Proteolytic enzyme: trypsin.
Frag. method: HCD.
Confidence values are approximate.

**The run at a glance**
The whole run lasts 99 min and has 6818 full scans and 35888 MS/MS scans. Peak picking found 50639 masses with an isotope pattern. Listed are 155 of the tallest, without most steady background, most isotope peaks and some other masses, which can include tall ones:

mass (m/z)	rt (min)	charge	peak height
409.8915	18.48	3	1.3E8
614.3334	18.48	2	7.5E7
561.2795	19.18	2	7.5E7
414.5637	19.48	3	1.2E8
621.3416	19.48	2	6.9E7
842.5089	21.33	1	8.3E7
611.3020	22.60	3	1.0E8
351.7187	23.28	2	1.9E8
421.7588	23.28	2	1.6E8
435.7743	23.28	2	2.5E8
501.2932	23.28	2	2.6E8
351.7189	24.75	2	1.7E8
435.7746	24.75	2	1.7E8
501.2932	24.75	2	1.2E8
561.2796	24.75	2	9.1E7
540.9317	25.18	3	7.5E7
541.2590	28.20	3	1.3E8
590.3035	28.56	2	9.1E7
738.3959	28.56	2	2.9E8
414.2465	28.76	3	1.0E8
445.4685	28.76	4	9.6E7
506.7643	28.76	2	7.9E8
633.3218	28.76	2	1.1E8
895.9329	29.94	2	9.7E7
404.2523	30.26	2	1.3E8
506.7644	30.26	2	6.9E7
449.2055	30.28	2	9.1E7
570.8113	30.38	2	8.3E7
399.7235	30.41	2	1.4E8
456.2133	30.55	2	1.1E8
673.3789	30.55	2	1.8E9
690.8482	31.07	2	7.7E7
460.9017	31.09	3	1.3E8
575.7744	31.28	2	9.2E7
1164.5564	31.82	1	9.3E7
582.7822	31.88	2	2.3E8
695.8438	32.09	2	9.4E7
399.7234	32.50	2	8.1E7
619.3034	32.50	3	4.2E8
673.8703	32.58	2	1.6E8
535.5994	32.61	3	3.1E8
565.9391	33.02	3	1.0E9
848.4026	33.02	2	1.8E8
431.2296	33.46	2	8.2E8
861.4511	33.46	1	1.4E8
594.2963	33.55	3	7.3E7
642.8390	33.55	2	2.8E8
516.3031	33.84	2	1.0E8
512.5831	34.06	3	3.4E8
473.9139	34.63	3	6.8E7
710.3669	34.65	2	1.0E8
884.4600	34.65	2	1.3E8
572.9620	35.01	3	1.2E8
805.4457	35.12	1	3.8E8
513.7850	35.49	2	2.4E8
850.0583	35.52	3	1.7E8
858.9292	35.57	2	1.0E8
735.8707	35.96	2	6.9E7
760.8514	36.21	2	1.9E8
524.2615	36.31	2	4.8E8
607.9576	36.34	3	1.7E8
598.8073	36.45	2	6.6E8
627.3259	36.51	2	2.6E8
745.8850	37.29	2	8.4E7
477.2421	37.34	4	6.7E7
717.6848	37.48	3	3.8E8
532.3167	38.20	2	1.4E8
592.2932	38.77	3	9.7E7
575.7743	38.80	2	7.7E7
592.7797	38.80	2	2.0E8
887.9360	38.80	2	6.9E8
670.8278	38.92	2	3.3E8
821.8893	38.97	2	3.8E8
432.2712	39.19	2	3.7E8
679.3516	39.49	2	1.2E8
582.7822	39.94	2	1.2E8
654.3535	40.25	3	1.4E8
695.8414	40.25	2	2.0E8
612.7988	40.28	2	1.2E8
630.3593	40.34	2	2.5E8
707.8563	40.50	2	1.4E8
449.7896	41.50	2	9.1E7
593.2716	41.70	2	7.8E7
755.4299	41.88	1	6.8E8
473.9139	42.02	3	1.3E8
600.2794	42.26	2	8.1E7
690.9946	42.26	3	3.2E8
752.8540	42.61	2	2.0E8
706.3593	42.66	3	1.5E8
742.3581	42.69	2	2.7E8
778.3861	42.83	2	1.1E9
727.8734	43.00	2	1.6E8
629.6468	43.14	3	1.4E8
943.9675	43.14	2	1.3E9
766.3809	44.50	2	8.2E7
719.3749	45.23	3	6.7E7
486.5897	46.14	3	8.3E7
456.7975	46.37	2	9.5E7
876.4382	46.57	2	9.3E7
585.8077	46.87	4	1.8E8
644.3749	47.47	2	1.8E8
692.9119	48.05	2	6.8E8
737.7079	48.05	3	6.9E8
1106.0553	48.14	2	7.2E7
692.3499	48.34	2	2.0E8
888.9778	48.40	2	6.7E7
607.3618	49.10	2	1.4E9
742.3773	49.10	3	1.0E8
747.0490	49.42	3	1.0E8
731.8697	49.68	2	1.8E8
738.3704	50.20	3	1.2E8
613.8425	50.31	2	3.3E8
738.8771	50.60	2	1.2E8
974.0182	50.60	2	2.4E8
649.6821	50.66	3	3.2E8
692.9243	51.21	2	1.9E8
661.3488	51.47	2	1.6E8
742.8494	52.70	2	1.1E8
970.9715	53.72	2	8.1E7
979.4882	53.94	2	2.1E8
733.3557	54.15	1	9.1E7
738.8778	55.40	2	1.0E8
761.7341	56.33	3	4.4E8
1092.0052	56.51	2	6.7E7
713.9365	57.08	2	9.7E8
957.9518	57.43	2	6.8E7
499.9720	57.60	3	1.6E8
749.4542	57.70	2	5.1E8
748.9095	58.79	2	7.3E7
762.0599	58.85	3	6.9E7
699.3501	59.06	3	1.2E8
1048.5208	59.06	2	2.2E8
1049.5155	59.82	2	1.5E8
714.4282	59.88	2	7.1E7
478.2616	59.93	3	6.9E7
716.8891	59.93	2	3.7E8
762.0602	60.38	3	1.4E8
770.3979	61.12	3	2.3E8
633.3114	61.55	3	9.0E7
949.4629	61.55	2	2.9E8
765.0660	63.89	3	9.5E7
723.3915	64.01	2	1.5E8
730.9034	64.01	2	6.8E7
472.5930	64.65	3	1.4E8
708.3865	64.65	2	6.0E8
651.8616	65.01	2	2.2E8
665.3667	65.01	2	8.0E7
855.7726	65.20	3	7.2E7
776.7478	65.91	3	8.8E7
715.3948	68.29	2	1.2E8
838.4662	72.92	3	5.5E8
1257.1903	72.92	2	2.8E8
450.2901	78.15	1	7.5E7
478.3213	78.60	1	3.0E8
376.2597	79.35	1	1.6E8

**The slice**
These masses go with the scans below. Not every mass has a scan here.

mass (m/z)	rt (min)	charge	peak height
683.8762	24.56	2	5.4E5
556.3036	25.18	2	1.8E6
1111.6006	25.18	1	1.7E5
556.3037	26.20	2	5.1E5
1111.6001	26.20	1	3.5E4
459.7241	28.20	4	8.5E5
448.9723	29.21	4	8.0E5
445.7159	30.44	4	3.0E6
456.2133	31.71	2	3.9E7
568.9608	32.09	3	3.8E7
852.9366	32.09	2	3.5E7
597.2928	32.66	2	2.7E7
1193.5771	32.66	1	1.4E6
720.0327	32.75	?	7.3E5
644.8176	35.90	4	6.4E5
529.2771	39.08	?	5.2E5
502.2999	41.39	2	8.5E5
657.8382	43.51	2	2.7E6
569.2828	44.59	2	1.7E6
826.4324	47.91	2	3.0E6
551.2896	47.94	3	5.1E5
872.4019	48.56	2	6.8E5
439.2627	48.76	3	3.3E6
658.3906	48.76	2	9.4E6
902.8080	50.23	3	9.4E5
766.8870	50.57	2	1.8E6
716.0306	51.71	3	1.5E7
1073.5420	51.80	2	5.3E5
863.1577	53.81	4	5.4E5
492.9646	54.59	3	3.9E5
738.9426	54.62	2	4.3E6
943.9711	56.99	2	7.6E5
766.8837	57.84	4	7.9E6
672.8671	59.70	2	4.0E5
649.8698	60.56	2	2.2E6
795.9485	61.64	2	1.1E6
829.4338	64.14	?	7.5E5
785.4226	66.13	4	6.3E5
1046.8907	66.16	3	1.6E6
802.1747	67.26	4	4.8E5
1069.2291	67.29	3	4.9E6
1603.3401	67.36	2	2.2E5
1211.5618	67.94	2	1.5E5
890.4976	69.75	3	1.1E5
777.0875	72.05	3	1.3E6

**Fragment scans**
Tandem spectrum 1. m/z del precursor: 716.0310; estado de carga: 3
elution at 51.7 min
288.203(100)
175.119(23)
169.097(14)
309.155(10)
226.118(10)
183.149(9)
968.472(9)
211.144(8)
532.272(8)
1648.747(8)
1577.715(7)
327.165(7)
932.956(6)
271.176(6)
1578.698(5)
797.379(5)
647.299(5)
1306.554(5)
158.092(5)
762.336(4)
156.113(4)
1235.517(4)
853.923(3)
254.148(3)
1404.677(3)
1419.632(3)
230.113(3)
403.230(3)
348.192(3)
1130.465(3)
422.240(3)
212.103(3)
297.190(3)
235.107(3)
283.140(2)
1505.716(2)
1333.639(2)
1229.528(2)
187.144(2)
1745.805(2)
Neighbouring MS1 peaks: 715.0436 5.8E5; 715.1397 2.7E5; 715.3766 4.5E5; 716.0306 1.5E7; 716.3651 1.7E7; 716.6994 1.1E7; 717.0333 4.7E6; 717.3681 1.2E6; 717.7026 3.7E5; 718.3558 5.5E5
Leading candidate: LPAGTIGYLVNRDDEEDLR
Confidence in the match: 90%
Next best: none in contention
Marked peaks: 175.12 = y1 +R; 288.20 = y2 +L; 403.23 = y3 +D; 532.27 = y4 +E; 797.38 = y13^2; 853.92 = y14^2 +I; 932.96 = y16^2 +GT; 968.47 = y17^2 +A; 211.14 = b2 +LP; 158.09 = y1-NH3; 271.18 = y2-NH3; 422.24 = b5-H2O; 183.15 = a2; 169.10 = int(PA); 212.10 = int(AGT-H2O); 226.12 = int(PAG); 230.11 = int(AGT); 327.17 = int(PAGT)

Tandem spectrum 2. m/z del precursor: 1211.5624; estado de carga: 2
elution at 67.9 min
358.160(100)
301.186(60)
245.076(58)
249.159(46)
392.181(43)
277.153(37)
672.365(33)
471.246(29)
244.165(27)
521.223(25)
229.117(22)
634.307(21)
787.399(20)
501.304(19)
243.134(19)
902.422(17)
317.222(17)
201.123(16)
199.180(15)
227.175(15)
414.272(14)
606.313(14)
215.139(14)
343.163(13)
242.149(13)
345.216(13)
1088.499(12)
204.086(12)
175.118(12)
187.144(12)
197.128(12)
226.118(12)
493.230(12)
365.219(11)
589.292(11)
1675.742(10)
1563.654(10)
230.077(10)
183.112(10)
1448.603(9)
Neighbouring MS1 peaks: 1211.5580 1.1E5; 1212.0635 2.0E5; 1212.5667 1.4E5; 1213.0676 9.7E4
Leading candidate: YLDELILNDNMWDDGNSLGPK
Confidence in the match: 99%
Next best: none in contention
Marked peaks: 244.17 = y2 +PK; 301.19 = y3 +G; 414.27 = y4 +L; 501.30 = y5 +S; 672.37 = y7 +GN; 787.40 = y8 +D; 902.42 = y9 +D; 1088.50 = y10 +W; 1448.60 = y13 +DNM; 1675.74 = y15 +LN; 277.15 = b2 +YL; 392.18 = b3 +D; 521.22 = b4 +E; 634.31 = b5 +L; 249.16 = a2; 493.23 = a4; 606.31 = a5; 183.11 = int(SL-H2O); 199.18 = int(LI-CO); 201.12 = int(SL); 215.14 = int(EL-CO); 227.18 = int(LI); 229.12 = int(LD); 230.08 = int(ND); 243.13 = int(EL); 245.08 = int(DE); 343.16 = int(LND); 358.16 = int(LDE); 471.25 = int(LDEL)

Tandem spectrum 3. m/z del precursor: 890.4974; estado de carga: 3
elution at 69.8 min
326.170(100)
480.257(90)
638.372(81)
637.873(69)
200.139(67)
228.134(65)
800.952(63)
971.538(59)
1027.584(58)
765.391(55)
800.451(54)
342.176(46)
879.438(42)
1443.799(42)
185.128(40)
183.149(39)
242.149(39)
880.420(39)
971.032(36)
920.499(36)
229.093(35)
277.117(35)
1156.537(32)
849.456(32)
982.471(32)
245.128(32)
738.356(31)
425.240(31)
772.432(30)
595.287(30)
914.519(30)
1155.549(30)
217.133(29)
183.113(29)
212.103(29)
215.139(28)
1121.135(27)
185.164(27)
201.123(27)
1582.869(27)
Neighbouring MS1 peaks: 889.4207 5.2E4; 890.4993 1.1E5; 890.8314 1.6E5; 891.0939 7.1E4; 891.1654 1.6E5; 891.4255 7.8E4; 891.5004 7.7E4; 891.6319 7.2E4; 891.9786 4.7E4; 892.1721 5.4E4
Leading candidate: unidentified

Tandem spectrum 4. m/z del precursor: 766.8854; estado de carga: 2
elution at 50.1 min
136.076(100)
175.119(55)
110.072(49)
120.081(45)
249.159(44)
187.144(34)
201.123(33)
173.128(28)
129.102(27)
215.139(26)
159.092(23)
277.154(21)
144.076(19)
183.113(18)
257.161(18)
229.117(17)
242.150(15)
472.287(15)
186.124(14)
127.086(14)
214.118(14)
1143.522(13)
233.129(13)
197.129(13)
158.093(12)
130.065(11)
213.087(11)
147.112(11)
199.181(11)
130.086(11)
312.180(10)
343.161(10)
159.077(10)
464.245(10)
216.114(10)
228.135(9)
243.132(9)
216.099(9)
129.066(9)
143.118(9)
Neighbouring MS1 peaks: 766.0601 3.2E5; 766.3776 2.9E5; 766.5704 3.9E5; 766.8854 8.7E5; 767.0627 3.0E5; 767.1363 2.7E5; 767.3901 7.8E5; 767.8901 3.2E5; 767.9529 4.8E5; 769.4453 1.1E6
Leading candidate: unassigned

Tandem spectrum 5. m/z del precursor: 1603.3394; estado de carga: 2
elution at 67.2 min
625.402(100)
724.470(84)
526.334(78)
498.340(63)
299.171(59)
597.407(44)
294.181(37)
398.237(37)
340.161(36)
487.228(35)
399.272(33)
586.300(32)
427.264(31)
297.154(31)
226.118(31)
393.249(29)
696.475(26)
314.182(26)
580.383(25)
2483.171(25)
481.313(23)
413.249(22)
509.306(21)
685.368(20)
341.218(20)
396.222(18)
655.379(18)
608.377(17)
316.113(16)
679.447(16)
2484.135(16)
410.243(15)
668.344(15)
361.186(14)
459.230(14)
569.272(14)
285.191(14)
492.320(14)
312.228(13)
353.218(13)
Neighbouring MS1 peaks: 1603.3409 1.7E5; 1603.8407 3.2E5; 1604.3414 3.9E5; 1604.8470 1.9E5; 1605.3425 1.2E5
Leading candidate: KGQLVVVPQNFVVAEQAGEEEGLEYVVFK
Confidence in the match: 90%
Next best: none in contention
Marked peaks: 294.18 = y2 +FK; 393.25 = y3 +V; 492.32 = y4 +V; 655.38 = y5 +Y; 314.18 = b3 +KGQ; 427.26 = b4 +L; 526.33 = b5 +V; 625.40 = b6 +V; 724.47 = b7 +V; 297.15 = b3-NH3; 410.24 = b4-NH3; 509.31 = b5-NH3; 608.38 = b6-NH3; 399.27 = a4; 498.34 = a5; 597.41 = a6; 696.48 = a7; 226.12 = int(PQ); 299.17 = int(GQL); 312.23 = int(LVV); 316.11 = int(GEE); 340.16 = int(PQN); 341.22 = int(QLV); 361.19 = int(NFV); 398.24 = int(GQLV); 487.23 = int(PQNF); 586.30 = int(PQNFV); 685.37 = int(PQNFVV)

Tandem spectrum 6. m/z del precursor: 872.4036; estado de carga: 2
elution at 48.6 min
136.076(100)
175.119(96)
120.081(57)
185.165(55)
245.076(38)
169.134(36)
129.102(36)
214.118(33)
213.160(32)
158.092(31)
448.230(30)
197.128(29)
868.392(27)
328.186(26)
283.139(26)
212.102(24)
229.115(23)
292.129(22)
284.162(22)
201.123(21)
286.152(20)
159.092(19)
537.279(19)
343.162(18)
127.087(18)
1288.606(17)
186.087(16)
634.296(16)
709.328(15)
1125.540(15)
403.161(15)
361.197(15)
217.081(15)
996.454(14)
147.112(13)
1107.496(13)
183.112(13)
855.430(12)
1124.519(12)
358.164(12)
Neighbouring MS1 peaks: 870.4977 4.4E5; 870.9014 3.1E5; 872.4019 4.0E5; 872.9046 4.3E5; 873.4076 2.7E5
Leading candidate: VLDEYQQSFGESWR
Confidence in the match: 99%
Next best: none in contention
Marked peaks: 175.12 = y1 +R; 361.20 = y2 +W; 448.23 = y3 +S; 634.30 = y5 +GE; 868.39 = y7 +SF; 996.45 = y8 +Q; 1124.52 = y9 +Q; 213.16 = b2 +VL; 328.19 = b3 +D; 158.09 = y1-NH3; 1107.50 = y9-NH3; 185.17 = a2; 217.08 = int(ES); 245.08 = int(DE); 292.13 = int(YQ); 358.16 = int(LDE); 403.16 = int(ESW); 120.08 = immonium F; 136.08 = immonium Y; 159.09 = immonium W

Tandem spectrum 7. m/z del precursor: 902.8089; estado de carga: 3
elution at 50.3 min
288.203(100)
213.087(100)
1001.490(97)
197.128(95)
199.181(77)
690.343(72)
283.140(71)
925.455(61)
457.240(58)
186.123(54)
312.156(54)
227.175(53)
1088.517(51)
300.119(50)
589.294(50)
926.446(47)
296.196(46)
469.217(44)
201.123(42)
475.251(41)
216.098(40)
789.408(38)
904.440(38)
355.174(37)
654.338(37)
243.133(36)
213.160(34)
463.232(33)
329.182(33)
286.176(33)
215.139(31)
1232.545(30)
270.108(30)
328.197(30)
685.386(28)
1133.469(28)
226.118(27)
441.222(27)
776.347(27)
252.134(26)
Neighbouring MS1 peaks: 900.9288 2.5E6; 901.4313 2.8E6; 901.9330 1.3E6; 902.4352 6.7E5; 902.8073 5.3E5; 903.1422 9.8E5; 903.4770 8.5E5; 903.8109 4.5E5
Leading candidate: IATPANWK[Carbamidomethyl]VGDPVVISPDVTNEQAK
Confidence in the match: 25%
Next best: something unlisted 75%
Marked peaks: 475.25 = y4; 589.29 = y5 +N; 690.34 = y6 +T; 789.41 = y7 +V; 904.44 = y8 +D; 1001.49 = y9 +P; 1088.52 = y10 +S; 286.18 = b3 +IAT; 654.34 = b12^2; 201.12 = y2-NH3; 328.20 = y3-H2O; 329.18 = y3-NH3; 457.24 = y4-H2O; 270.11 = int(GDP); 283.14 = int(PAN); 296.20 = int(PVV); 300.12 = int(SPD); 312.16 = int(DPV); 469.22 = int(PANW)

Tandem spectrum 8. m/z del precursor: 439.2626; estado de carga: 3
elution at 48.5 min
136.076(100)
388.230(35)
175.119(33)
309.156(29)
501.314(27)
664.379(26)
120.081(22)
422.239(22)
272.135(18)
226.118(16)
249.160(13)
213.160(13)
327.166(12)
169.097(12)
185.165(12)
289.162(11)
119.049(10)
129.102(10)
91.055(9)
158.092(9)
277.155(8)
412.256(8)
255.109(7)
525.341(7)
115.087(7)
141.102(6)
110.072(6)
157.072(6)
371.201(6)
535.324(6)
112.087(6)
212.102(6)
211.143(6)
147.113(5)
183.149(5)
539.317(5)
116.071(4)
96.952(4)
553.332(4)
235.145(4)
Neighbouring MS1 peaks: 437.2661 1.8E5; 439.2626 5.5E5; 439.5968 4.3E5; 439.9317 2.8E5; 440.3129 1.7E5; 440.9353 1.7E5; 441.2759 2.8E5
Leading candidate: LPAGTIVYLVNR
Confidence in the match: 99%
Next best: none in contention
Marked peaks: 175.12 = y1 +R; 289.16 = y2 +N; 388.23 = y3 +V; 501.31 = y4 +L; 664.38 = y5 +Y; 211.14 = b2 +LP; 553.33 = b6; 158.09 = y1-NH3; 272.14 = y2-NH3; 371.20 = y3-NH3; 422.24 = b5-H2O; 535.32 = b6-H2O; 183.15 = a2; 525.34 = a6; 141.10 = int(PA-CO); 169.10 = int(PA); 185.17 = int(IV-CO); 213.16 = int(IV); 226.12 = int(PAG); 249.16 = int(YL-CO); 277.16 = int(YL); 327.17 = int(PAGT); 539.32 = int(PAGTIV); 112.09 = immonium R-NH3; 136.08 = immonium Y

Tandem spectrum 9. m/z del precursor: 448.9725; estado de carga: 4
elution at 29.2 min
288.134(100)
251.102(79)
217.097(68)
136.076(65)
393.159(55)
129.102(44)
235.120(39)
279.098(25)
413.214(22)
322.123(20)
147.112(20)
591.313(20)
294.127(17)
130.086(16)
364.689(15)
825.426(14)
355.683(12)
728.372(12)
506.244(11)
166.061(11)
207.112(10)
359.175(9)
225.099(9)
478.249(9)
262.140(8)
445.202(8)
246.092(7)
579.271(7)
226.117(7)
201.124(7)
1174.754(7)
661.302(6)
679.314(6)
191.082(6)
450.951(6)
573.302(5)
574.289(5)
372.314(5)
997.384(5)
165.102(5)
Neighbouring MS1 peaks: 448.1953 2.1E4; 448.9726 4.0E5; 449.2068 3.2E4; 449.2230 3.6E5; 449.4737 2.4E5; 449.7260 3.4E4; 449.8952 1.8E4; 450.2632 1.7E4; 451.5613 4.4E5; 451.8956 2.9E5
Leading candidate: FC[Propionamide]ALIDYAPHSNKDK
Confidence in the match: 75%
Next best: something unlisted 25%
Marked peaks: 147.11 = y1 +K; 262.14 = y2 +D; 591.31 = y5 +SNK; 728.37 = y6 +H; 364.69 = y6^2; 825.43 = y7 +P; 413.21 = y7^2; 322.12 = b2 +FC[Propionamide]; 393.16 = b3 +A; 506.24 = b4 +L; 129.10 = y1-H2O; 130.09 = y1-NH3; 573.30 = y5-H2O; 574.29 = y5-NH3; 355.68 = y6-H2O^2; 579.27 = y10-NH3^2; 294.13 = a2; 478.25 = a4; 225.10 = int(HS); 235.12 = int(PH); 246.09 = int(C[Propionamide]A); 251.10 = int(DY-CO); 279.10 = int(DY); 359.18 = int(C[Propionamide]AL); 445.20 = int(SNKD); 679.31 = int(PHSNKD); 136.08 = immonium Y

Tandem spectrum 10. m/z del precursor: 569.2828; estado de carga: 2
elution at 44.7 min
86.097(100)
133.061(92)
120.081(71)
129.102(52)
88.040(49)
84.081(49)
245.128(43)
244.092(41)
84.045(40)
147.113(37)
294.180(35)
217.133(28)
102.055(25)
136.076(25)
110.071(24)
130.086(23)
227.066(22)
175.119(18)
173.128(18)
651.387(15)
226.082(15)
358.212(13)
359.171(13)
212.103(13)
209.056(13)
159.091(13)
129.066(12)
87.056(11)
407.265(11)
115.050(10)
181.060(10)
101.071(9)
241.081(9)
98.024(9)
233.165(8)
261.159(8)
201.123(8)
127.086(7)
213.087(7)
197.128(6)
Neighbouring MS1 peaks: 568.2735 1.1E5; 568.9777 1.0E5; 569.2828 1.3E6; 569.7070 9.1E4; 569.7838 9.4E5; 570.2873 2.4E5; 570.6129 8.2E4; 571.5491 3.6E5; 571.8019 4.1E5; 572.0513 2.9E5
Leading candidate: DQENPFIFK
Confidence in the match: 99%
Next best: none in contention
Marked peaks: 147.11 = y1 +K; 294.18 = y2 +F; 407.27 = y3 +I; 651.39 = y5 +PF; 244.09 = b2 +DQ; 129.10 = y1-H2O; 130.09 = y1-NH3; 226.08 = b2-H2O; 227.07 = b2-NH3; 88.04 = a1; 212.10 = int(NP); 217.13 = int(PF-CO); 233.17 = int(FI-CO); 245.13 = int(PF); 261.16 = int(FI); 358.21 = int(PFI); 359.17 = int(NPF); 84.05 = immonium E-H2O; 84.08 = immonium K-NH3; 86.10 = immonium L/I; 87.06 = immonium N; 101.07 = immonium Q; 102.06 = immonium E; 120.08 = immonium F

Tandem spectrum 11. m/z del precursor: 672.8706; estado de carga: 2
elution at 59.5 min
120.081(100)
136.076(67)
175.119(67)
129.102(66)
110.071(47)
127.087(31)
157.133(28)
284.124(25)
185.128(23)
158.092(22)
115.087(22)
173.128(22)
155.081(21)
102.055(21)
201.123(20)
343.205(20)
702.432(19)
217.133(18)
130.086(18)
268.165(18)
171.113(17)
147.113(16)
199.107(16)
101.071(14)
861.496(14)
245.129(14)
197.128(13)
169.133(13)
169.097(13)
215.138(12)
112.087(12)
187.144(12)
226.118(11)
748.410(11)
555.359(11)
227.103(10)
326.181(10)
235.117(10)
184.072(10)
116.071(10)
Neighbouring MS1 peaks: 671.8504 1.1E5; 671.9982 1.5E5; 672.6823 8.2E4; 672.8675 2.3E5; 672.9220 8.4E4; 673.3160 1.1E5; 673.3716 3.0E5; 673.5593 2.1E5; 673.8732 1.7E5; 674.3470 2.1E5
Leading candidate: TPGEVLANAFGLR
Confidence in the match: 45%
Next best: something unlisted 55%
Marked peaks: 175.12 = y1 +R; 748.41 = y7; 861.50 = y8 +L; 199.11 = b2 +TP; 158.09 = y1-NH3; 171.11 = a2; 284.12 = int(PGE); 102.06 = immonium E; 112.09 = immonium R-NH3; 120.08 = immonium F

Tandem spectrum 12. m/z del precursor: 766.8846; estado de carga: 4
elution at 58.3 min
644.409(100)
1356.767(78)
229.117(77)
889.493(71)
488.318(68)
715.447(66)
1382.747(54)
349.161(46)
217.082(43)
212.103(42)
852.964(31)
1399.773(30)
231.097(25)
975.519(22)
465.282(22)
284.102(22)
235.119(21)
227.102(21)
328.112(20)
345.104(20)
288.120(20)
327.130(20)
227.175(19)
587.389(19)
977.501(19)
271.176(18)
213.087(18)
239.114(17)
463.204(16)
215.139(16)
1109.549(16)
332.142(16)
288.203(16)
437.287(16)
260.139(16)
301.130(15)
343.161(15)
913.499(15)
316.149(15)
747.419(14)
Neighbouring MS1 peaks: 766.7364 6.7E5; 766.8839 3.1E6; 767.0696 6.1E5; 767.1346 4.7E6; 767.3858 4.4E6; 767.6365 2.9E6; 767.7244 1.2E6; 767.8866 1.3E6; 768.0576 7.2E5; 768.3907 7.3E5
Leading candidate: VESEAGLTETWNPNHPELK[Carbamidomethyl]C[Carbamidomethyl]AGVSLIR
Confidence in the match: 25%
Next best: VESEAGLTETWNPNHPE[Carbamidomethyl]LKC[Carbamidomethyl]AGVSLIR 10%; something unlisted 65%
Marked peaks (top candidate): 288.20 = y2 +IR; 488.32 = y4 +SL; 587.39 = y5 +V; 644.41 = y6 +G; 715.45 = y7 +A; 1399.77 = y12; 229.12 = b2 +VE; 316.15 = b3 +S; 271.18 = y2-NH3; 1382.75 = y12-NH3; 288.12 = int(SEA); 349.16 = int(PNH); 463.20 = int(NPNH)

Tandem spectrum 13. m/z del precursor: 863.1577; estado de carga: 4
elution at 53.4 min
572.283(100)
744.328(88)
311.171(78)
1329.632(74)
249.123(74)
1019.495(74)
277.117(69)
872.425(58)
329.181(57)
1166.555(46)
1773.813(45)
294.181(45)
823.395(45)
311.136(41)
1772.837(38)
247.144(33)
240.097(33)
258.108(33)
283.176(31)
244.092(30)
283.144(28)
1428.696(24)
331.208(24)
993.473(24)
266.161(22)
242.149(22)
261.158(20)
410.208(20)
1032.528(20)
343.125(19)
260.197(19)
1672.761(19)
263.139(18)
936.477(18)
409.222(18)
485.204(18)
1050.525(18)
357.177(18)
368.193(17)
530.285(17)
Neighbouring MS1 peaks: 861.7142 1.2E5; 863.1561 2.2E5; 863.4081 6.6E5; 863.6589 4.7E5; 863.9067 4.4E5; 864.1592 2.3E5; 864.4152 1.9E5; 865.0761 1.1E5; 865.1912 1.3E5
Leading candidate: NTIFESGTDAAFASHKTNEVYFFKGDYYAR
Confidence in the match: 90%
Next best: none in contention
Marked peaks: 409.22 = y3 +YAR; 572.28 = y4 +Y; 744.33 = y6 +GD; 872.43 = y7 +K; 1019.50 = y8 +F; 1166.56 = y9 +F; 1329.63 = y10 +Y; 1428.70 = y11 +V; 1772.84 = y14 +TNE; 329.18 = b3 +NTI; 311.17 = b3-H2O; 244.09 = int(NE); 249.12 = int(FE-CO); 258.11 = int(DAA); 261.16 = int(IF); 263.14 = int(VY); 266.16 = int(HK); 277.12 = int(FE); 410.21 = int(VYF)

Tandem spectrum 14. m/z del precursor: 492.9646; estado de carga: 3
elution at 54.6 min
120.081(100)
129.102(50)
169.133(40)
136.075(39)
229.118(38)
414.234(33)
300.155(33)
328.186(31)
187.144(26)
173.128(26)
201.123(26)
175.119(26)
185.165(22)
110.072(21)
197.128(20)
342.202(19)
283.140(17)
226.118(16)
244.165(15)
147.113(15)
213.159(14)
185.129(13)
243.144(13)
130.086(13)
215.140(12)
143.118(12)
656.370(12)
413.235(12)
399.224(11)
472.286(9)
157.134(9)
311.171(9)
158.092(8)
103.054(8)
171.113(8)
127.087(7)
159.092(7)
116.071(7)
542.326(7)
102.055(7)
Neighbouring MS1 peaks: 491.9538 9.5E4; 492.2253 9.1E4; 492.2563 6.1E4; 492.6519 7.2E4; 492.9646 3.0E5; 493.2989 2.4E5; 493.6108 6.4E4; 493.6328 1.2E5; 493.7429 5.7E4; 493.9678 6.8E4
Leading candidate: VLDLAIPVNKPGQL
Confidence in the match: 85%
Next best: something unlisted 15%
Marked peaks: 414.23 = y4; 542.33 = y5 +K; 656.37 = y6 +N; 213.16 = b2 +VL; 328.19 = b3 +D; 300.16 = y3-NH3; 185.17 = a2

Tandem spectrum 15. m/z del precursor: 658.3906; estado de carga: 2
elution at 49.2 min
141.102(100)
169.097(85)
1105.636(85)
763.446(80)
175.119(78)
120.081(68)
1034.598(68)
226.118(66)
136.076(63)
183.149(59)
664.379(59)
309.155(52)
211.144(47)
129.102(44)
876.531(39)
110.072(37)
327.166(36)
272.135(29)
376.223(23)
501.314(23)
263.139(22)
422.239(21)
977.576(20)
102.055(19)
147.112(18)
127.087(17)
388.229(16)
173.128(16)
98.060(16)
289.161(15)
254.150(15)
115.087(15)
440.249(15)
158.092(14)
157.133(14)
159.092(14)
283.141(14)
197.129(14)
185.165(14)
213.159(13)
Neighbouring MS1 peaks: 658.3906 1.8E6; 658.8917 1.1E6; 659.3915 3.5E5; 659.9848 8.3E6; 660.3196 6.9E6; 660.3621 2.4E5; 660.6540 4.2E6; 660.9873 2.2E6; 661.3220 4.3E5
The same neutral mass as scan 8, in a different charge state. Shared peaks include scan 8's b2, y1, y2, y3, y4 and y5.
Leading candidate: LPAGTIVYLVNR
Confidence in the match: 99%
Next best: none in contention
Marked peaks: 175.12 = y1 +R; 289.16 = y2 +N; 388.23 = y3 +V; 501.31 = y4 +L; 664.38 = y5 +Y; 763.45 = y6 +V; 876.53 = y7 +I; 977.58 = y8 +T; 1034.60 = y9 +G; 1105.64 = y10 +A; 211.14 = b2 +LP; 440.25 = b5 +AGT; 158.09 = y1-NH3; 272.14 = y2-NH3; 422.24 = b5-H2O; 183.15 = a2; 141.10 = int(PA-CO); 169.10 = int(PA); 185.17 = int(IV-CO); 213.16 = int(IV); 226.12 = int(PAG); 263.14 = int(VY); 327.17 = int(PAGT); 376.22 = int(IVY); 136.08 = immonium Y

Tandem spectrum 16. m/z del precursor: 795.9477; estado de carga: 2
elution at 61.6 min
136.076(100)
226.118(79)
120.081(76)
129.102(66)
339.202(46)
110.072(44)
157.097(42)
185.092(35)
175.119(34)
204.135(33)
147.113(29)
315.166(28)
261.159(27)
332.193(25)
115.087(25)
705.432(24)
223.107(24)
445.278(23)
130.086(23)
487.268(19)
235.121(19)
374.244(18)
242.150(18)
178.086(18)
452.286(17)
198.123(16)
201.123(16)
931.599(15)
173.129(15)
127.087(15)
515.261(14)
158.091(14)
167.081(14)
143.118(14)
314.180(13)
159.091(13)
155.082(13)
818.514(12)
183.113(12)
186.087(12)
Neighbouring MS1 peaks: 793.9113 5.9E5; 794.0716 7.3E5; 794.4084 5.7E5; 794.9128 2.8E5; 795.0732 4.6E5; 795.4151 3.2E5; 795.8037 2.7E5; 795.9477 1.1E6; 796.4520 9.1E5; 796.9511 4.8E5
Leading candidate: YSPSPQLIFIIQGK
Confidence in the match: 99%
Next best: none in contention
Marked peaks: 147.11 = y1 +K; 204.14 = y2 +G; 332.19 = y3 +Q; 445.28 = y4 +I; 705.43 = y6 +FI; 818.51 = y7 +I; 931.60 = y8 +L; 129.10 = y1-H2O; 130.09 = y1-NH3; 314.18 = y3-H2O; 315.17 = y3-NH3; 223.11 = a2; 339.20 = int(PQL); 374.24 = int(LIF); 452.29 = int(PQLI); 120.08 = immonium F; 136.08 = immonium Y

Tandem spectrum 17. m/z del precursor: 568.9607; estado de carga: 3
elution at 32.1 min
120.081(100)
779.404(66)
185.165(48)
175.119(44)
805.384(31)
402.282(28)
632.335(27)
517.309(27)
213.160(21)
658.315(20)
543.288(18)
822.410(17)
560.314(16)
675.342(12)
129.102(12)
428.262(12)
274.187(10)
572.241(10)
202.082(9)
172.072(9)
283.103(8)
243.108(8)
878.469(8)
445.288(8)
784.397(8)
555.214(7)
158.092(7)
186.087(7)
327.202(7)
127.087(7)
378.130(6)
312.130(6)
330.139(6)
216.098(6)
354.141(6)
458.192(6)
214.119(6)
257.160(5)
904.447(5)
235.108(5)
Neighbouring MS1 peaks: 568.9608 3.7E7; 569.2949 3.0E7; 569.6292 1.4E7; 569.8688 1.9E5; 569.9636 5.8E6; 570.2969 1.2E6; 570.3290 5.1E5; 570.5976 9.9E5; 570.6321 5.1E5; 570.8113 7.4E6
Leading candidate: IVNSQGNAVFDDK[Carbamyl]VR
Confidence in the match: 90%
Next best: none in contention
Marked peaks: 175.12 = y1 +R; 274.19 = y2 +V; 445.29 = y3 +K[Carbamyl]; 560.31 = y4 +D; 675.34 = y5 +D; 822.41 = y6 +F; 213.16 = b2 +IV; 327.20 = b3 +N; 784.40 = b8; 158.09 = y1-NH3; 257.16 = y2-NH3; 428.26 = y3-NH3; 543.29 = y4-NH3; 658.32 = y5-NH3; 805.38 = y6-NH3; 904.45 = y7-NH3; 185.17 = a2; 172.07 = int(GN); 186.09 = int(QG); 202.08 = int(NS); 214.12 = int(VN); 216.10 = int(SQ); 243.11 = int(GNA); 312.13 = int(NSQ-H2O); 330.14 = int(NSQ); 378.13 = int(FDD); 120.08 = immonium F

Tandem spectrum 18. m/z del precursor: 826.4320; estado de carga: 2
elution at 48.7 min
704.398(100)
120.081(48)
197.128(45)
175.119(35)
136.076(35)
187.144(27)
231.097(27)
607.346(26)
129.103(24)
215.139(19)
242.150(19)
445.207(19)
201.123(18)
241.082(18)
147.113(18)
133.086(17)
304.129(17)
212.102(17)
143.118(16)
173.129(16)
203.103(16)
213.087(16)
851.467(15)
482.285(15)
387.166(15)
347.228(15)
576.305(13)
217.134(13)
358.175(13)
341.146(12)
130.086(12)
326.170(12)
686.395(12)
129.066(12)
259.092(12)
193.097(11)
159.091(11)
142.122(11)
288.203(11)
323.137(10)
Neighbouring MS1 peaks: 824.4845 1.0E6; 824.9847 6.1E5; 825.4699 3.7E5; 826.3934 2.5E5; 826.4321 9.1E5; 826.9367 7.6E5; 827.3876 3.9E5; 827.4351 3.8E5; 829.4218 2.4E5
Leading candidate: ITEEGATVFPPYSLK
Confidence in the match: 90%
Next best: none in contention
Marked peaks: 147.11 = y1 +K; 347.23 = y3 +SL; 607.35 = y5 +PY; 704.40 = y6 +P; 851.47 = y7 +F; 215.14 = b2 +IT; 129.10 = y1-H2O; 130.09 = y1-NH3; 197.13 = b2-H2O; 326.17 = b3-H2O; 187.14 = a2; 129.07 = int(GA); 173.13 = int(TV-CO); 201.12 = int(TV); 203.10 = int(TE-CO); 213.09 = int(TE-H2O); 231.10 = int(TE); 241.08 = int(EE-H2O); 259.09 = int(EE); 358.18 = int(PPY); 445.21 = int(PPYS); 120.08 = immonium F; 136.08 = immonium Y

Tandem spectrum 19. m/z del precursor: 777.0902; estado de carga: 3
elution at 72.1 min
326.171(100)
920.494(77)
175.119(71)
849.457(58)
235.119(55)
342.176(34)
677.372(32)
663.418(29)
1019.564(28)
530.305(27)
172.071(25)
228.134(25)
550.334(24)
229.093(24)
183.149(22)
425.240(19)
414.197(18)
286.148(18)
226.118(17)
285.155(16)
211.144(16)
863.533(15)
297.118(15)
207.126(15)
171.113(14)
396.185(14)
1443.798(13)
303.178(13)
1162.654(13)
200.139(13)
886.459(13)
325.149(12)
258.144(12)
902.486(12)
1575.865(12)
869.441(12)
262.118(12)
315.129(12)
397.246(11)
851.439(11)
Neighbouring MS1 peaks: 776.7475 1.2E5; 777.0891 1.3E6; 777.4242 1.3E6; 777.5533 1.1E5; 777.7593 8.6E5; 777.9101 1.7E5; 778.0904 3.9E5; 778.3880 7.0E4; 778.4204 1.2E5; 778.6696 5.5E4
Leading candidate: GTSSVINNLPLDVVAATFNLQR
Confidence in the match: 90%
Next best: none in contention
Marked peaks: 175.12 = y1 +R; 303.18 = y2 +Q; 530.31 = y4 +NL; 677.37 = y5 +F; 849.46 = y7 +AT; 920.49 = y8 +A; 1019.56 = y9 +V; 1443.80 = y13; 886.46 = b9; 286.15 = y2-NH3; 902.49 = y8-H2O; 315.13 = b4-H2O; 414.20 = b5-H2O; 869.44 = b9-NH3; 171.11 = int(VA); 183.15 = int(LP-CO); 200.14 = int(IN-CO); 211.14 = int(LP); 228.13 = int(IN); 229.09 = int(NN); 262.12 = int(FN); 326.17 = int(PLD); 342.18 = int(INN); 425.24 = int(PLDV)

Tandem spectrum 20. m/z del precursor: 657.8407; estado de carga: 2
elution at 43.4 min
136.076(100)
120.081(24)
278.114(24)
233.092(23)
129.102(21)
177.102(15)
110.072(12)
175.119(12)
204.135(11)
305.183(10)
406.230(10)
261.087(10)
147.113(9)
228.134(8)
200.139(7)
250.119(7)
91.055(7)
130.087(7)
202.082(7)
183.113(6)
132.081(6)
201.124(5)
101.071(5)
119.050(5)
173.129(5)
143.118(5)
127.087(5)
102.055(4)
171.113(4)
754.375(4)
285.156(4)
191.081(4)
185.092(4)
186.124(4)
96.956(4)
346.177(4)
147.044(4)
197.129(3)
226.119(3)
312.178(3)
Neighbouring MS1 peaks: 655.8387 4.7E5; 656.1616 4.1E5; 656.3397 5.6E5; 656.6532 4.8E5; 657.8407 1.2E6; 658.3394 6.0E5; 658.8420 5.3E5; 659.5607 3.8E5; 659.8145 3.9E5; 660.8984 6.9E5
Leading candidate: YNLGLSNFTTGK
Confidence in the match: 99%
Next best: none in contention
Marked peaks: 147.11 = y1 +K; 204.14 = y2 +G; 305.18 = y3 +T; 406.23 = y4 +T; 754.38 = y7 +SNF; 278.11 = b2 +YN; 129.10 = y1-H2O; 130.09 = y1-NH3; 186.12 = y2-H2O; 261.09 = b2-NH3; 250.12 = a2; 143.12 = int(LG-CO); 171.11 = int(LG); 173.13 = int(LS-CO); 183.11 = int(LS-H2O); 200.14 = int(NL-CO); 201.12 = int(LS); 202.08 = int(SN); 228.13 = int(NL); 285.16 = int(NLG); 120.08 = immonium F; 136.08 = immonium Y

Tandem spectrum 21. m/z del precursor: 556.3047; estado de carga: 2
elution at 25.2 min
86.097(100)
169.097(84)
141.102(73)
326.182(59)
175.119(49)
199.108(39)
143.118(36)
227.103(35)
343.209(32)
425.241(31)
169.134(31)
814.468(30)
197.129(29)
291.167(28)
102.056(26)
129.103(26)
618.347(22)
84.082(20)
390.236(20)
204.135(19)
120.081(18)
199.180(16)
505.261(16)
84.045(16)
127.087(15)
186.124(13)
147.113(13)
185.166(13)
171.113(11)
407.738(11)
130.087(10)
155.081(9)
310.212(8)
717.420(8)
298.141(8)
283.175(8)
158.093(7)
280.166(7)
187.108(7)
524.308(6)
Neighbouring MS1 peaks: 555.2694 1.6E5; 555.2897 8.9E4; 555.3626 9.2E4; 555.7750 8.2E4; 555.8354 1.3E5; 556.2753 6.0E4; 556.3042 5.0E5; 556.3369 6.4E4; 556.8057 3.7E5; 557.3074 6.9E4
Leading candidate: APEPVLDVSGK
Confidence in the match: 99%
Next best: none in contention
Marked peaks: 147.11 = y1 +K; 204.14 = y2 +G; 291.17 = y3 +S; 390.24 = y4 +V; 505.26 = y5 +D; 618.35 = y6 +L; 717.42 = y7 +V; 814.47 = y8 +P; 407.74 = y8^2; 169.10 = b2 +AP; 298.14 = b3 +E; 129.10 = y1-H2O; 130.09 = y1-NH3; 186.12 = y2-H2O; 187.11 = y2-NH3; 141.10 = a2; 169.13 = int(PV-CO); 197.13 = int(PV); 199.11 = int(PE-CO); 227.10 = int(PE); 310.21 = int(PVL); 425.24 = int(PVLD); 524.31 = int(PVLDV); 84.05 = immonium E-H2O; 84.08 = immonium K-NH3; 86.10 = immonium L/I; 102.06 = immonium E

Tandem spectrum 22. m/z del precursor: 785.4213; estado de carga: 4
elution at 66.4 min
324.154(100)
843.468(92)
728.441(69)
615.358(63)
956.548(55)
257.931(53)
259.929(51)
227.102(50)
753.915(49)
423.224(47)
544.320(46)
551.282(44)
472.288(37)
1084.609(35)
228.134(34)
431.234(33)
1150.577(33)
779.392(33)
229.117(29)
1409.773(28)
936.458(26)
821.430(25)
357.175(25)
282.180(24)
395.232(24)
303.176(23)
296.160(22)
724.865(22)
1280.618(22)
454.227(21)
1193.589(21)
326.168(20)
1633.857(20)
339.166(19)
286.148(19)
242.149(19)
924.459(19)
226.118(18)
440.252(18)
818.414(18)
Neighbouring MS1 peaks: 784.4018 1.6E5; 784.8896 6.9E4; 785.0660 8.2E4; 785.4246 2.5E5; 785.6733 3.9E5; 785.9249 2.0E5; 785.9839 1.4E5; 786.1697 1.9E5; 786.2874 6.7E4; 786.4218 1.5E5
Leading candidate: LAGDPNLHFVESPALAPPEVQIDIALQQR
Confidence in the match: 50%
Next best: LAGDPNLHFVESPALAPPEVQIDLALQQR 50%
Marked peaks (top candidate): 303.18 = y2 +QR; 431.23 = y3 +Q; 544.32 = y4 +L; 615.36 = y5 +A; 728.44 = y6 +I; 843.47 = y7 +D; 956.55 = y8 +I; 1084.61 = y9 +Q; 1409.77 = y12 +PEV; 753.92 = y13^2 +P; 242.15 = b3 +LAG; 357.18 = b4 +D; 454.23 = b5 +P; 818.41 = b8 +NLH; 1193.59 = b11 +FVE; 1280.62 = b12 +S; 724.87 = b14^2 +PA; 286.15 = y2-NH3; 339.17 = b4-H2O; 227.10 = int(PE); 228.13 = int(NL); 229.12 = int(VE); 282.18 = int(PAL); 324.15 = int(PPE); 326.17 = int(PEV); 423.22 = int(PPEV); 551.28 = int(PPEVQ)

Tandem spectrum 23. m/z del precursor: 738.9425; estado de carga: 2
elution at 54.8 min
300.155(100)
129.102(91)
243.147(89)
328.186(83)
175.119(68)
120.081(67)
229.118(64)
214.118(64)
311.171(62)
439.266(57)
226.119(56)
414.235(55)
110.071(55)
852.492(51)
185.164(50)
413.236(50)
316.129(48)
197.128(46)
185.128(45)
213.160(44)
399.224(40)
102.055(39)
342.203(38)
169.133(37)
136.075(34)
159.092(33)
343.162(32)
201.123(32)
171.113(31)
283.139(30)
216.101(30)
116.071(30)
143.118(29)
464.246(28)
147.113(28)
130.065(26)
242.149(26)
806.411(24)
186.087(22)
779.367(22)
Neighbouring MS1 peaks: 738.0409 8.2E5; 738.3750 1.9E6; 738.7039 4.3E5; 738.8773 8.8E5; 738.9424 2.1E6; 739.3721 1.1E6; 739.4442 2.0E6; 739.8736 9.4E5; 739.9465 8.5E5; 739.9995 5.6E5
Same neutral mass as scan 14, at another charge and at about the same time. Recurring here: scan 14's b2, b3 and y4.
Leading candidate: VLDLAIPVNKPGQL
Confidence in the match: 75%
Next best: something unlisted 25%
Marked peaks: 414.24 = y4; 852.49 = y8; 213.16 = b2 +VL; 328.19 = b3 +D; 242.15 = y2-H2O; 300.16 = y3-NH3; 185.16 = a2; 283.14 = int(PGQ); 311.17 = int(PVN); 342.20 = int(LDL); 413.24 = int(LDLA); 439.27 = int(PVNK)

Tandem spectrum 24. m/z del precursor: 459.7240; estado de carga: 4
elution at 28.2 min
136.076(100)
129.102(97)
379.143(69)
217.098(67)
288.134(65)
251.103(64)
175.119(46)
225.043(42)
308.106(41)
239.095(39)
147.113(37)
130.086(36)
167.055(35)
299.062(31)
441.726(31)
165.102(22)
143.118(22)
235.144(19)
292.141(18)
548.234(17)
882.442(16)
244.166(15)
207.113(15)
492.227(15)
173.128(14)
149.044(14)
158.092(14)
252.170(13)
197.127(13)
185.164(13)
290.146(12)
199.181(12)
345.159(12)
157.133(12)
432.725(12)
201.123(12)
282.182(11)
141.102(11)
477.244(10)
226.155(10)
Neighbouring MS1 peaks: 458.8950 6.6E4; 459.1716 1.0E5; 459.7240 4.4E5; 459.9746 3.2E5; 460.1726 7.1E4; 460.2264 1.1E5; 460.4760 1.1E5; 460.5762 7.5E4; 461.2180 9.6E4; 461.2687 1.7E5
Leading candidate: FC[Carbamidomethyl]ALIDYAPHSNK[Carbamidomethyl]DK
Confidence in the match: 20%
Next best: FC[Carbamidomethyl]ALIDYAPH[Carbamidomethyl]SNKDK 15%; something unlisted 65%
Marked peaks (top candidate): 147.11 = y1 +K; 882.44 = y7; 441.73 = y7^2; 477.24 = y8^2 +A; 308.11 = b2 +FC[Carbamidomethyl]; 379.14 = b3 +A; 492.23 = b4 +L; 129.10 = y1-H2O; 130.09 = y1-NH3; 345.16 = int(C[Carbamidomethyl]AL); 136.08 = immonium Y

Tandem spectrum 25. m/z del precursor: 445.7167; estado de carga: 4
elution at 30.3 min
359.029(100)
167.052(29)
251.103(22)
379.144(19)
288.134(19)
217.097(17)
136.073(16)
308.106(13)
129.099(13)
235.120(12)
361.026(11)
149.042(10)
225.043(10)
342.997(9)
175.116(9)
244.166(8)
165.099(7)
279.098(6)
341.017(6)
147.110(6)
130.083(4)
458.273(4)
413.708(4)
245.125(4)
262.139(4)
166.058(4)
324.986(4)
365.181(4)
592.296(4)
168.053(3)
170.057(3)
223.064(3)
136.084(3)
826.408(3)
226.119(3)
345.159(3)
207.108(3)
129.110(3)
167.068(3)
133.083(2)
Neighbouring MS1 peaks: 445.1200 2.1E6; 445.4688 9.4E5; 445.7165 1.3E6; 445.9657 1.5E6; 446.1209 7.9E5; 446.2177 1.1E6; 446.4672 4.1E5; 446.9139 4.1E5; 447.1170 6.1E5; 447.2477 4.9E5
Leading candidate: FC[Carbamidomethyl]ALIDYAPHSN[Deamidated]KDK
Confidence in the match: 75%
Next best: something unlisted 25%
Marked peaks: 262.14 = y2 +DK; 592.30 = y5 +SN[Deamidated]K; 365.18 = y6^2 +H; 826.41 = y7 +P; 413.71 = y7^2; 308.11 = b2 +FC[Carbamidomethyl]; 379.14 = b3 +A; 288.13 = y5-NH3^2; 345.16 = int(C[Carbamidomethyl]AL)

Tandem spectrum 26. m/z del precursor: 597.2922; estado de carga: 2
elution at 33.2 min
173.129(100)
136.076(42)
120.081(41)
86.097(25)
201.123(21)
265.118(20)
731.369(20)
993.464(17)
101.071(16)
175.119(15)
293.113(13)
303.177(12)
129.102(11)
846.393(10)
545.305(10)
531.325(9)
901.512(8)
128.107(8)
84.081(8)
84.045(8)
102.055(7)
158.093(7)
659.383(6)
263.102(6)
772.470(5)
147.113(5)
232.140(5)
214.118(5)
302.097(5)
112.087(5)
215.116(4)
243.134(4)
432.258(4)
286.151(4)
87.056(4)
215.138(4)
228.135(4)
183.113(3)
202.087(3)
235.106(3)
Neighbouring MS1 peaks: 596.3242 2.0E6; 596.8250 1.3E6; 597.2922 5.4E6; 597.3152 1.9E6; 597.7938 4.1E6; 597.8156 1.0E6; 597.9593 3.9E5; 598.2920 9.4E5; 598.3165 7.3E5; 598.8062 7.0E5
Leading candidate: TVFDGELEAGR
Confidence in the match: 99%
Next best: none in contention
Marked peaks: 175.12 = y1 +R; 232.14 = y2 +G; 303.18 = y3 +A; 545.31 = y5 +LE; 731.37 = y7 +GE; 846.39 = y8 +D; 993.46 = y9 +F; 201.12 = b2 +TV; 158.09 = y1-NH3; 215.12 = y2-NH3; 286.15 = y3-NH3; 183.11 = b2-H2O; 173.13 = a2; 215.14 = int(EL-CO); 235.11 = int(FD-CO); 243.13 = int(EL); 263.10 = int(FD); 302.10 = int(DGE); 84.05 = immonium E-H2O; 86.10 = immonium L/I; 102.06 = immonium E; 112.09 = immonium R-NH3; 120.08 = immonium F

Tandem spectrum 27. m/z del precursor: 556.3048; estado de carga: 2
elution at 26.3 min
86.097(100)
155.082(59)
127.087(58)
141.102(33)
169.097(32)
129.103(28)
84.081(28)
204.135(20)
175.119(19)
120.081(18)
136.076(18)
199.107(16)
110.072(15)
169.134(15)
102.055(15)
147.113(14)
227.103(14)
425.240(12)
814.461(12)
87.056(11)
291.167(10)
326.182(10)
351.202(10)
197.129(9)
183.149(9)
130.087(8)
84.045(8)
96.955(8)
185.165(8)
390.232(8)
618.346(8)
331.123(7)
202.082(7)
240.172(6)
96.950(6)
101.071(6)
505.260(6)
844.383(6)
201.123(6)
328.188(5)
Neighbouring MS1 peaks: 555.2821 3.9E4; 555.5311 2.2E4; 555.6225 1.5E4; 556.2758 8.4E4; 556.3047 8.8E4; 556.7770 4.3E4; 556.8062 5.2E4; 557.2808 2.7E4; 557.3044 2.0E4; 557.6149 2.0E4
Same precursor as scan 21. Shared peaks include scan 21's b2, y1, y2, y3, y4, y5, y6 and y8.
Leading candidate: APEPVLDVSGK
Confidence in the match: 99%
Next best: none in contention
Marked peaks: 147.11 = y1 +K; 204.14 = y2 +G; 291.17 = y3 +S; 390.23 = y4 +V; 505.26 = y5 +D; 618.35 = y6 +L; 814.46 = y8 +PV; 169.10 = b2 +AP; 129.10 = y1-H2O; 130.09 = y1-NH3; 141.10 = a2; 328.19 = int(VLD); 425.24 = int(PVLD); 84.05 = immonium E-H2O; 84.08 = immonium K-NH3; 86.10 = immonium L/I; 102.06 = immonium E

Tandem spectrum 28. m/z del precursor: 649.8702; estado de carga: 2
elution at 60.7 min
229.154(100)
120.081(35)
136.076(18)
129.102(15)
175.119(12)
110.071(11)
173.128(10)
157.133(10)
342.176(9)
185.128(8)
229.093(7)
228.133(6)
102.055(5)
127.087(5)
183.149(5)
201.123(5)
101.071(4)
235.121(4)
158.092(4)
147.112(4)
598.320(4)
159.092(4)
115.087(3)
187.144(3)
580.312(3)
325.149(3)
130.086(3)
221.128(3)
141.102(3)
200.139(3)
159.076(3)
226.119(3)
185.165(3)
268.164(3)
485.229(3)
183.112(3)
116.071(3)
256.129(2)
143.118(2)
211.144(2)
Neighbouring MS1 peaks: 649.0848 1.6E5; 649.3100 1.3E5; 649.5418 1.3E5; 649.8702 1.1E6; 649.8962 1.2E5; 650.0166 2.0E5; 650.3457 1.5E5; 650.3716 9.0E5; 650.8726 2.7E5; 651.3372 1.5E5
Leading candidate: LAGTSSVINNLPL
Confidence in the match: 45%
Next best: something unlisted 55%
Marked peaks: 229.15 = y2 +PL; 185.13 = b2 +LA; 211.14 = y2-H2O; 598.32 = b7-H2O; 157.13 = a2; 342.18 = int(INN)

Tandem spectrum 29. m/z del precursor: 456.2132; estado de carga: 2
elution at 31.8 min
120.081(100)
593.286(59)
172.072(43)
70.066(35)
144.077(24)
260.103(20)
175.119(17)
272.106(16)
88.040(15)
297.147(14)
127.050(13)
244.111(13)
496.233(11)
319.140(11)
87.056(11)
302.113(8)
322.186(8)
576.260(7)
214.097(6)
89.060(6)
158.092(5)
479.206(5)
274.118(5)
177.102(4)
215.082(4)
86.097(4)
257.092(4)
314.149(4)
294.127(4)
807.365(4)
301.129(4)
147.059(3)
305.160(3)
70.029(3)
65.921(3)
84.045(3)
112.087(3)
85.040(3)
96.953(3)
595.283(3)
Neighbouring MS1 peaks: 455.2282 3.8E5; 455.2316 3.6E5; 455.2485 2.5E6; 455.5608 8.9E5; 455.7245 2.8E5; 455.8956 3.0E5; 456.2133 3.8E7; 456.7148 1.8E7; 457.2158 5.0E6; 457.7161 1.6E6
Leading candidate: NGFPC[Propionamide]FR
Confidence in the match: 90%
Next best: none in contention
Marked peaks: 175.12 = y1 +R; 322.19 = y2 +F; 496.23 = y3 +C[Propionamide]; 593.29 = y4 +P; 297.15 = y4^2; 172.07 = b2 +NG; 319.14 = b3 +F; 158.09 = y1-NH3; 305.16 = y2-NH3; 479.21 = y3-NH3; 576.26 = y4-NH3; 301.13 = b3-H2O; 302.11 = b3-NH3; 87.06 = a1; 144.08 = a2; 244.11 = int(PC[Propionamide]-CO); 272.11 = int(PC[Propionamide]); 70.07 = immonium P; 112.09 = immonium R-NH3; 120.08 = immonium F

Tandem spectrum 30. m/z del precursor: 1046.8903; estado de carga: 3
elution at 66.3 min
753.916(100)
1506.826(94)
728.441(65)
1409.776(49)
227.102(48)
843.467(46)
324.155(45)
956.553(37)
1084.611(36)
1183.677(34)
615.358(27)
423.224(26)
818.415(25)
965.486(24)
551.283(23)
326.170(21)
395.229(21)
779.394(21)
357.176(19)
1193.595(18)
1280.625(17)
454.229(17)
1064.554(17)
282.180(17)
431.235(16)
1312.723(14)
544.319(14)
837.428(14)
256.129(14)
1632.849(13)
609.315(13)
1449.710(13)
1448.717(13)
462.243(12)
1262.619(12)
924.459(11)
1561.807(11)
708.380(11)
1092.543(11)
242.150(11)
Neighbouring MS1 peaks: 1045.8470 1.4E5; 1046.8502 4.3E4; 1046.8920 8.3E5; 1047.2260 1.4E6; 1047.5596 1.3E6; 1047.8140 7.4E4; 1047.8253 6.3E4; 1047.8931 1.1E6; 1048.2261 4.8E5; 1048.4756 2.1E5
Leading candidate: LAGDPNLHFVESPALAPPEVQIDIALQQR
Confidence in the match: 50%
Next best: LAGDPNLHFVESPALAPPEVQIDLALQQR 50%
Marked peaks (top candidate): 431.24 = y3 +QQR; 544.32 = y4 +L; 615.36 = y5 +A; 728.44 = y6 +I; 843.47 = y7 +D; 956.55 = y8 +I; 1084.61 = y9 +Q; 1183.68 = y10 +V; 1312.72 = y11 +E; 1409.78 = y12 +P; 1506.83 = y13 +P; 753.92 = y13^2; 242.15 = b3 +LAG; 357.18 = b4 +D; 454.23 = b5 +P; 818.42 = b8 +NLH; 965.49 = b9 +F; 1064.55 = b10 +V; 1193.60 = b11 +E; 1280.63 = b12 +S; 1448.72 = b14 +PA; 1561.81 = b15 +L; 1632.85 = b16 +A; 1262.62 = b12-H2O; 227.10 = int(PE); 256.13 = int(SPA); 282.18 = int(PAL); 324.16 = int(PPE); 326.17 = int(PEV); 423.22 = int(PPEV); 462.24 = int(PNLH); 551.28 = int(PPEVQ); 609.32 = int(PNLHF); 708.38 = int(PNLHFV); 1449.71 = b14 13C

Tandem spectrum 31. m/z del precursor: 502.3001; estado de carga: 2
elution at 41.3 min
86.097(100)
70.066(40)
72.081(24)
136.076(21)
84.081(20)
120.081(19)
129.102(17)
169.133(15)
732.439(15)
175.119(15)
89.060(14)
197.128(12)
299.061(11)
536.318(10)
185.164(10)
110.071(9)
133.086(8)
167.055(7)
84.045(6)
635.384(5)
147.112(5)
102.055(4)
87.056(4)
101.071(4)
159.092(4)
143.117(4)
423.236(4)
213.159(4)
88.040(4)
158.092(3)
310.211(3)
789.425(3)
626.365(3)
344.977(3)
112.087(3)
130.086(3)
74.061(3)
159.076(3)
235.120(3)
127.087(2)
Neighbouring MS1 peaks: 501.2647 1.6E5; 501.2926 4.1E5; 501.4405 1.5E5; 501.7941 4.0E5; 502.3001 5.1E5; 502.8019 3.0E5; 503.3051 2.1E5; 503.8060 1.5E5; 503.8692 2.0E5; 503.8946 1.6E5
Leading candidate: ASIPVIFTR
Confidence in the match: 90%
Next best: none in contention
Marked peaks: 175.12 = y1 +R; 423.24 = y3 +FT; 536.32 = y4 +I; 635.38 = y5 +V; 732.44 = y6 +P; 159.08 = b2 +AS; 158.09 = y1-NH3; 169.13 = int(PV-CO); 185.16 = int(VI-CO); 197.13 = int(PV); 213.16 = int(VI); 310.21 = int(IPV); 70.07 = immonium P; 72.08 = immonium V; 74.06 = immonium T; 86.10 = immonium L/I; 112.09 = immonium R-NH3; 120.08 = immonium F

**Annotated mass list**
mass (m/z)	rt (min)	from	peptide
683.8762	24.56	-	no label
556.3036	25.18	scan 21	APEPVLDVSGK
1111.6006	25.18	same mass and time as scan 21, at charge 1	APEPVLDVSGK
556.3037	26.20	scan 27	APEPVLDVSGK
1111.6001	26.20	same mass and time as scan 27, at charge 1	APEPVLDVSGK
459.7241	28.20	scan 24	FC[Carbamidomethyl]ALIDYAPHSNK[Carbamidomethyl]DK (only a guess)
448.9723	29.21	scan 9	FC[Propionamide]ALIDYAPHSNKDK (uncertain)
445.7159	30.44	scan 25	FC[Carbamidomethyl]ALIDYAPHSN[Deamidated]KDK (uncertain)
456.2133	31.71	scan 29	NGFPC[Propionamide]FR
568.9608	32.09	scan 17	IVNSQGNAVFDDK[Carbamyl]VR
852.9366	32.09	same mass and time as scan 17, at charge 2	IVNSQGNAVFDDK[Carbamyl]VR
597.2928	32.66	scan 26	TVFDGELEAGR
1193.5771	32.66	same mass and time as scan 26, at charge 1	TVFDGELEAGR
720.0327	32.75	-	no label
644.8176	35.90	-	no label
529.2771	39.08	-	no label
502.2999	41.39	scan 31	ASIPVIFTR
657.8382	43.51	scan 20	YNLGLSNFTTGK
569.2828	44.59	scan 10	DQENPFIFK
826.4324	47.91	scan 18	ITEEGATVFPPYSLK
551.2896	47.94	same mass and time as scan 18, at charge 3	ITEEGATVFPPYSLK
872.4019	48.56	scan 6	VLDEYQQSFGESWR
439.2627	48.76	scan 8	LPAGTIVYLVNR
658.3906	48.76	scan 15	LPAGTIVYLVNR
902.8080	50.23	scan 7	IATPANWK[Carbamidomethyl]VGDPVVISPDVTNEQAK (only a guess)
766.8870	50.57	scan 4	no label
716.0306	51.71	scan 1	LPAGTIGYLVNRDDEEDLR
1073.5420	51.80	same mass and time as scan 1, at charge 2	LPAGTIGYLVNRDDEEDLR
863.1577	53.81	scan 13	NTIFESGTDAAFASHKTNEVYFFKGDYYAR
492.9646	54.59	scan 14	VLDLAIPVNKPGQL
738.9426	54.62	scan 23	VLDLAIPVNKPGQL (uncertain)
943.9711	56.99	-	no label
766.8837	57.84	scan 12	VESEAGLTETWNPNHPELK[Carbamidomethyl]C[Carbamidomethyl]AGVSLIR (only a guess)
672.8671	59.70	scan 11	TPGEVLANAFGLR (only a guess)
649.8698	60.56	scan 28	LAGTSSVINNLPL (only a guess)
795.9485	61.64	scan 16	YSPSPQLIFIIQGK
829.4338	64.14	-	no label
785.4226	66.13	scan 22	LAGDPNLHFVESPALAPPEVQIDIALQQR (I or L uncertain)
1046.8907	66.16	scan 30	LAGDPNLHFVESPALAPPEVQIDIALQQR (I or L uncertain)
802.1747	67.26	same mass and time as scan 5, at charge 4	KGQLVVVPQNFVVAEQAGEEEGLEYVVFK
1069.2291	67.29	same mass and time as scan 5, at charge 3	KGQLVVVPQNFVVAEQAGEEEGLEYVVFK
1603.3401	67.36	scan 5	KGQLVVVPQNFVVAEQAGEEEGLEYVVFK
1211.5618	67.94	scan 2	YLDELILNDNMWDDGNSLGPK
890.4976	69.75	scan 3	no label
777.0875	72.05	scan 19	GTSSVINNLPLDVVAATFNLQR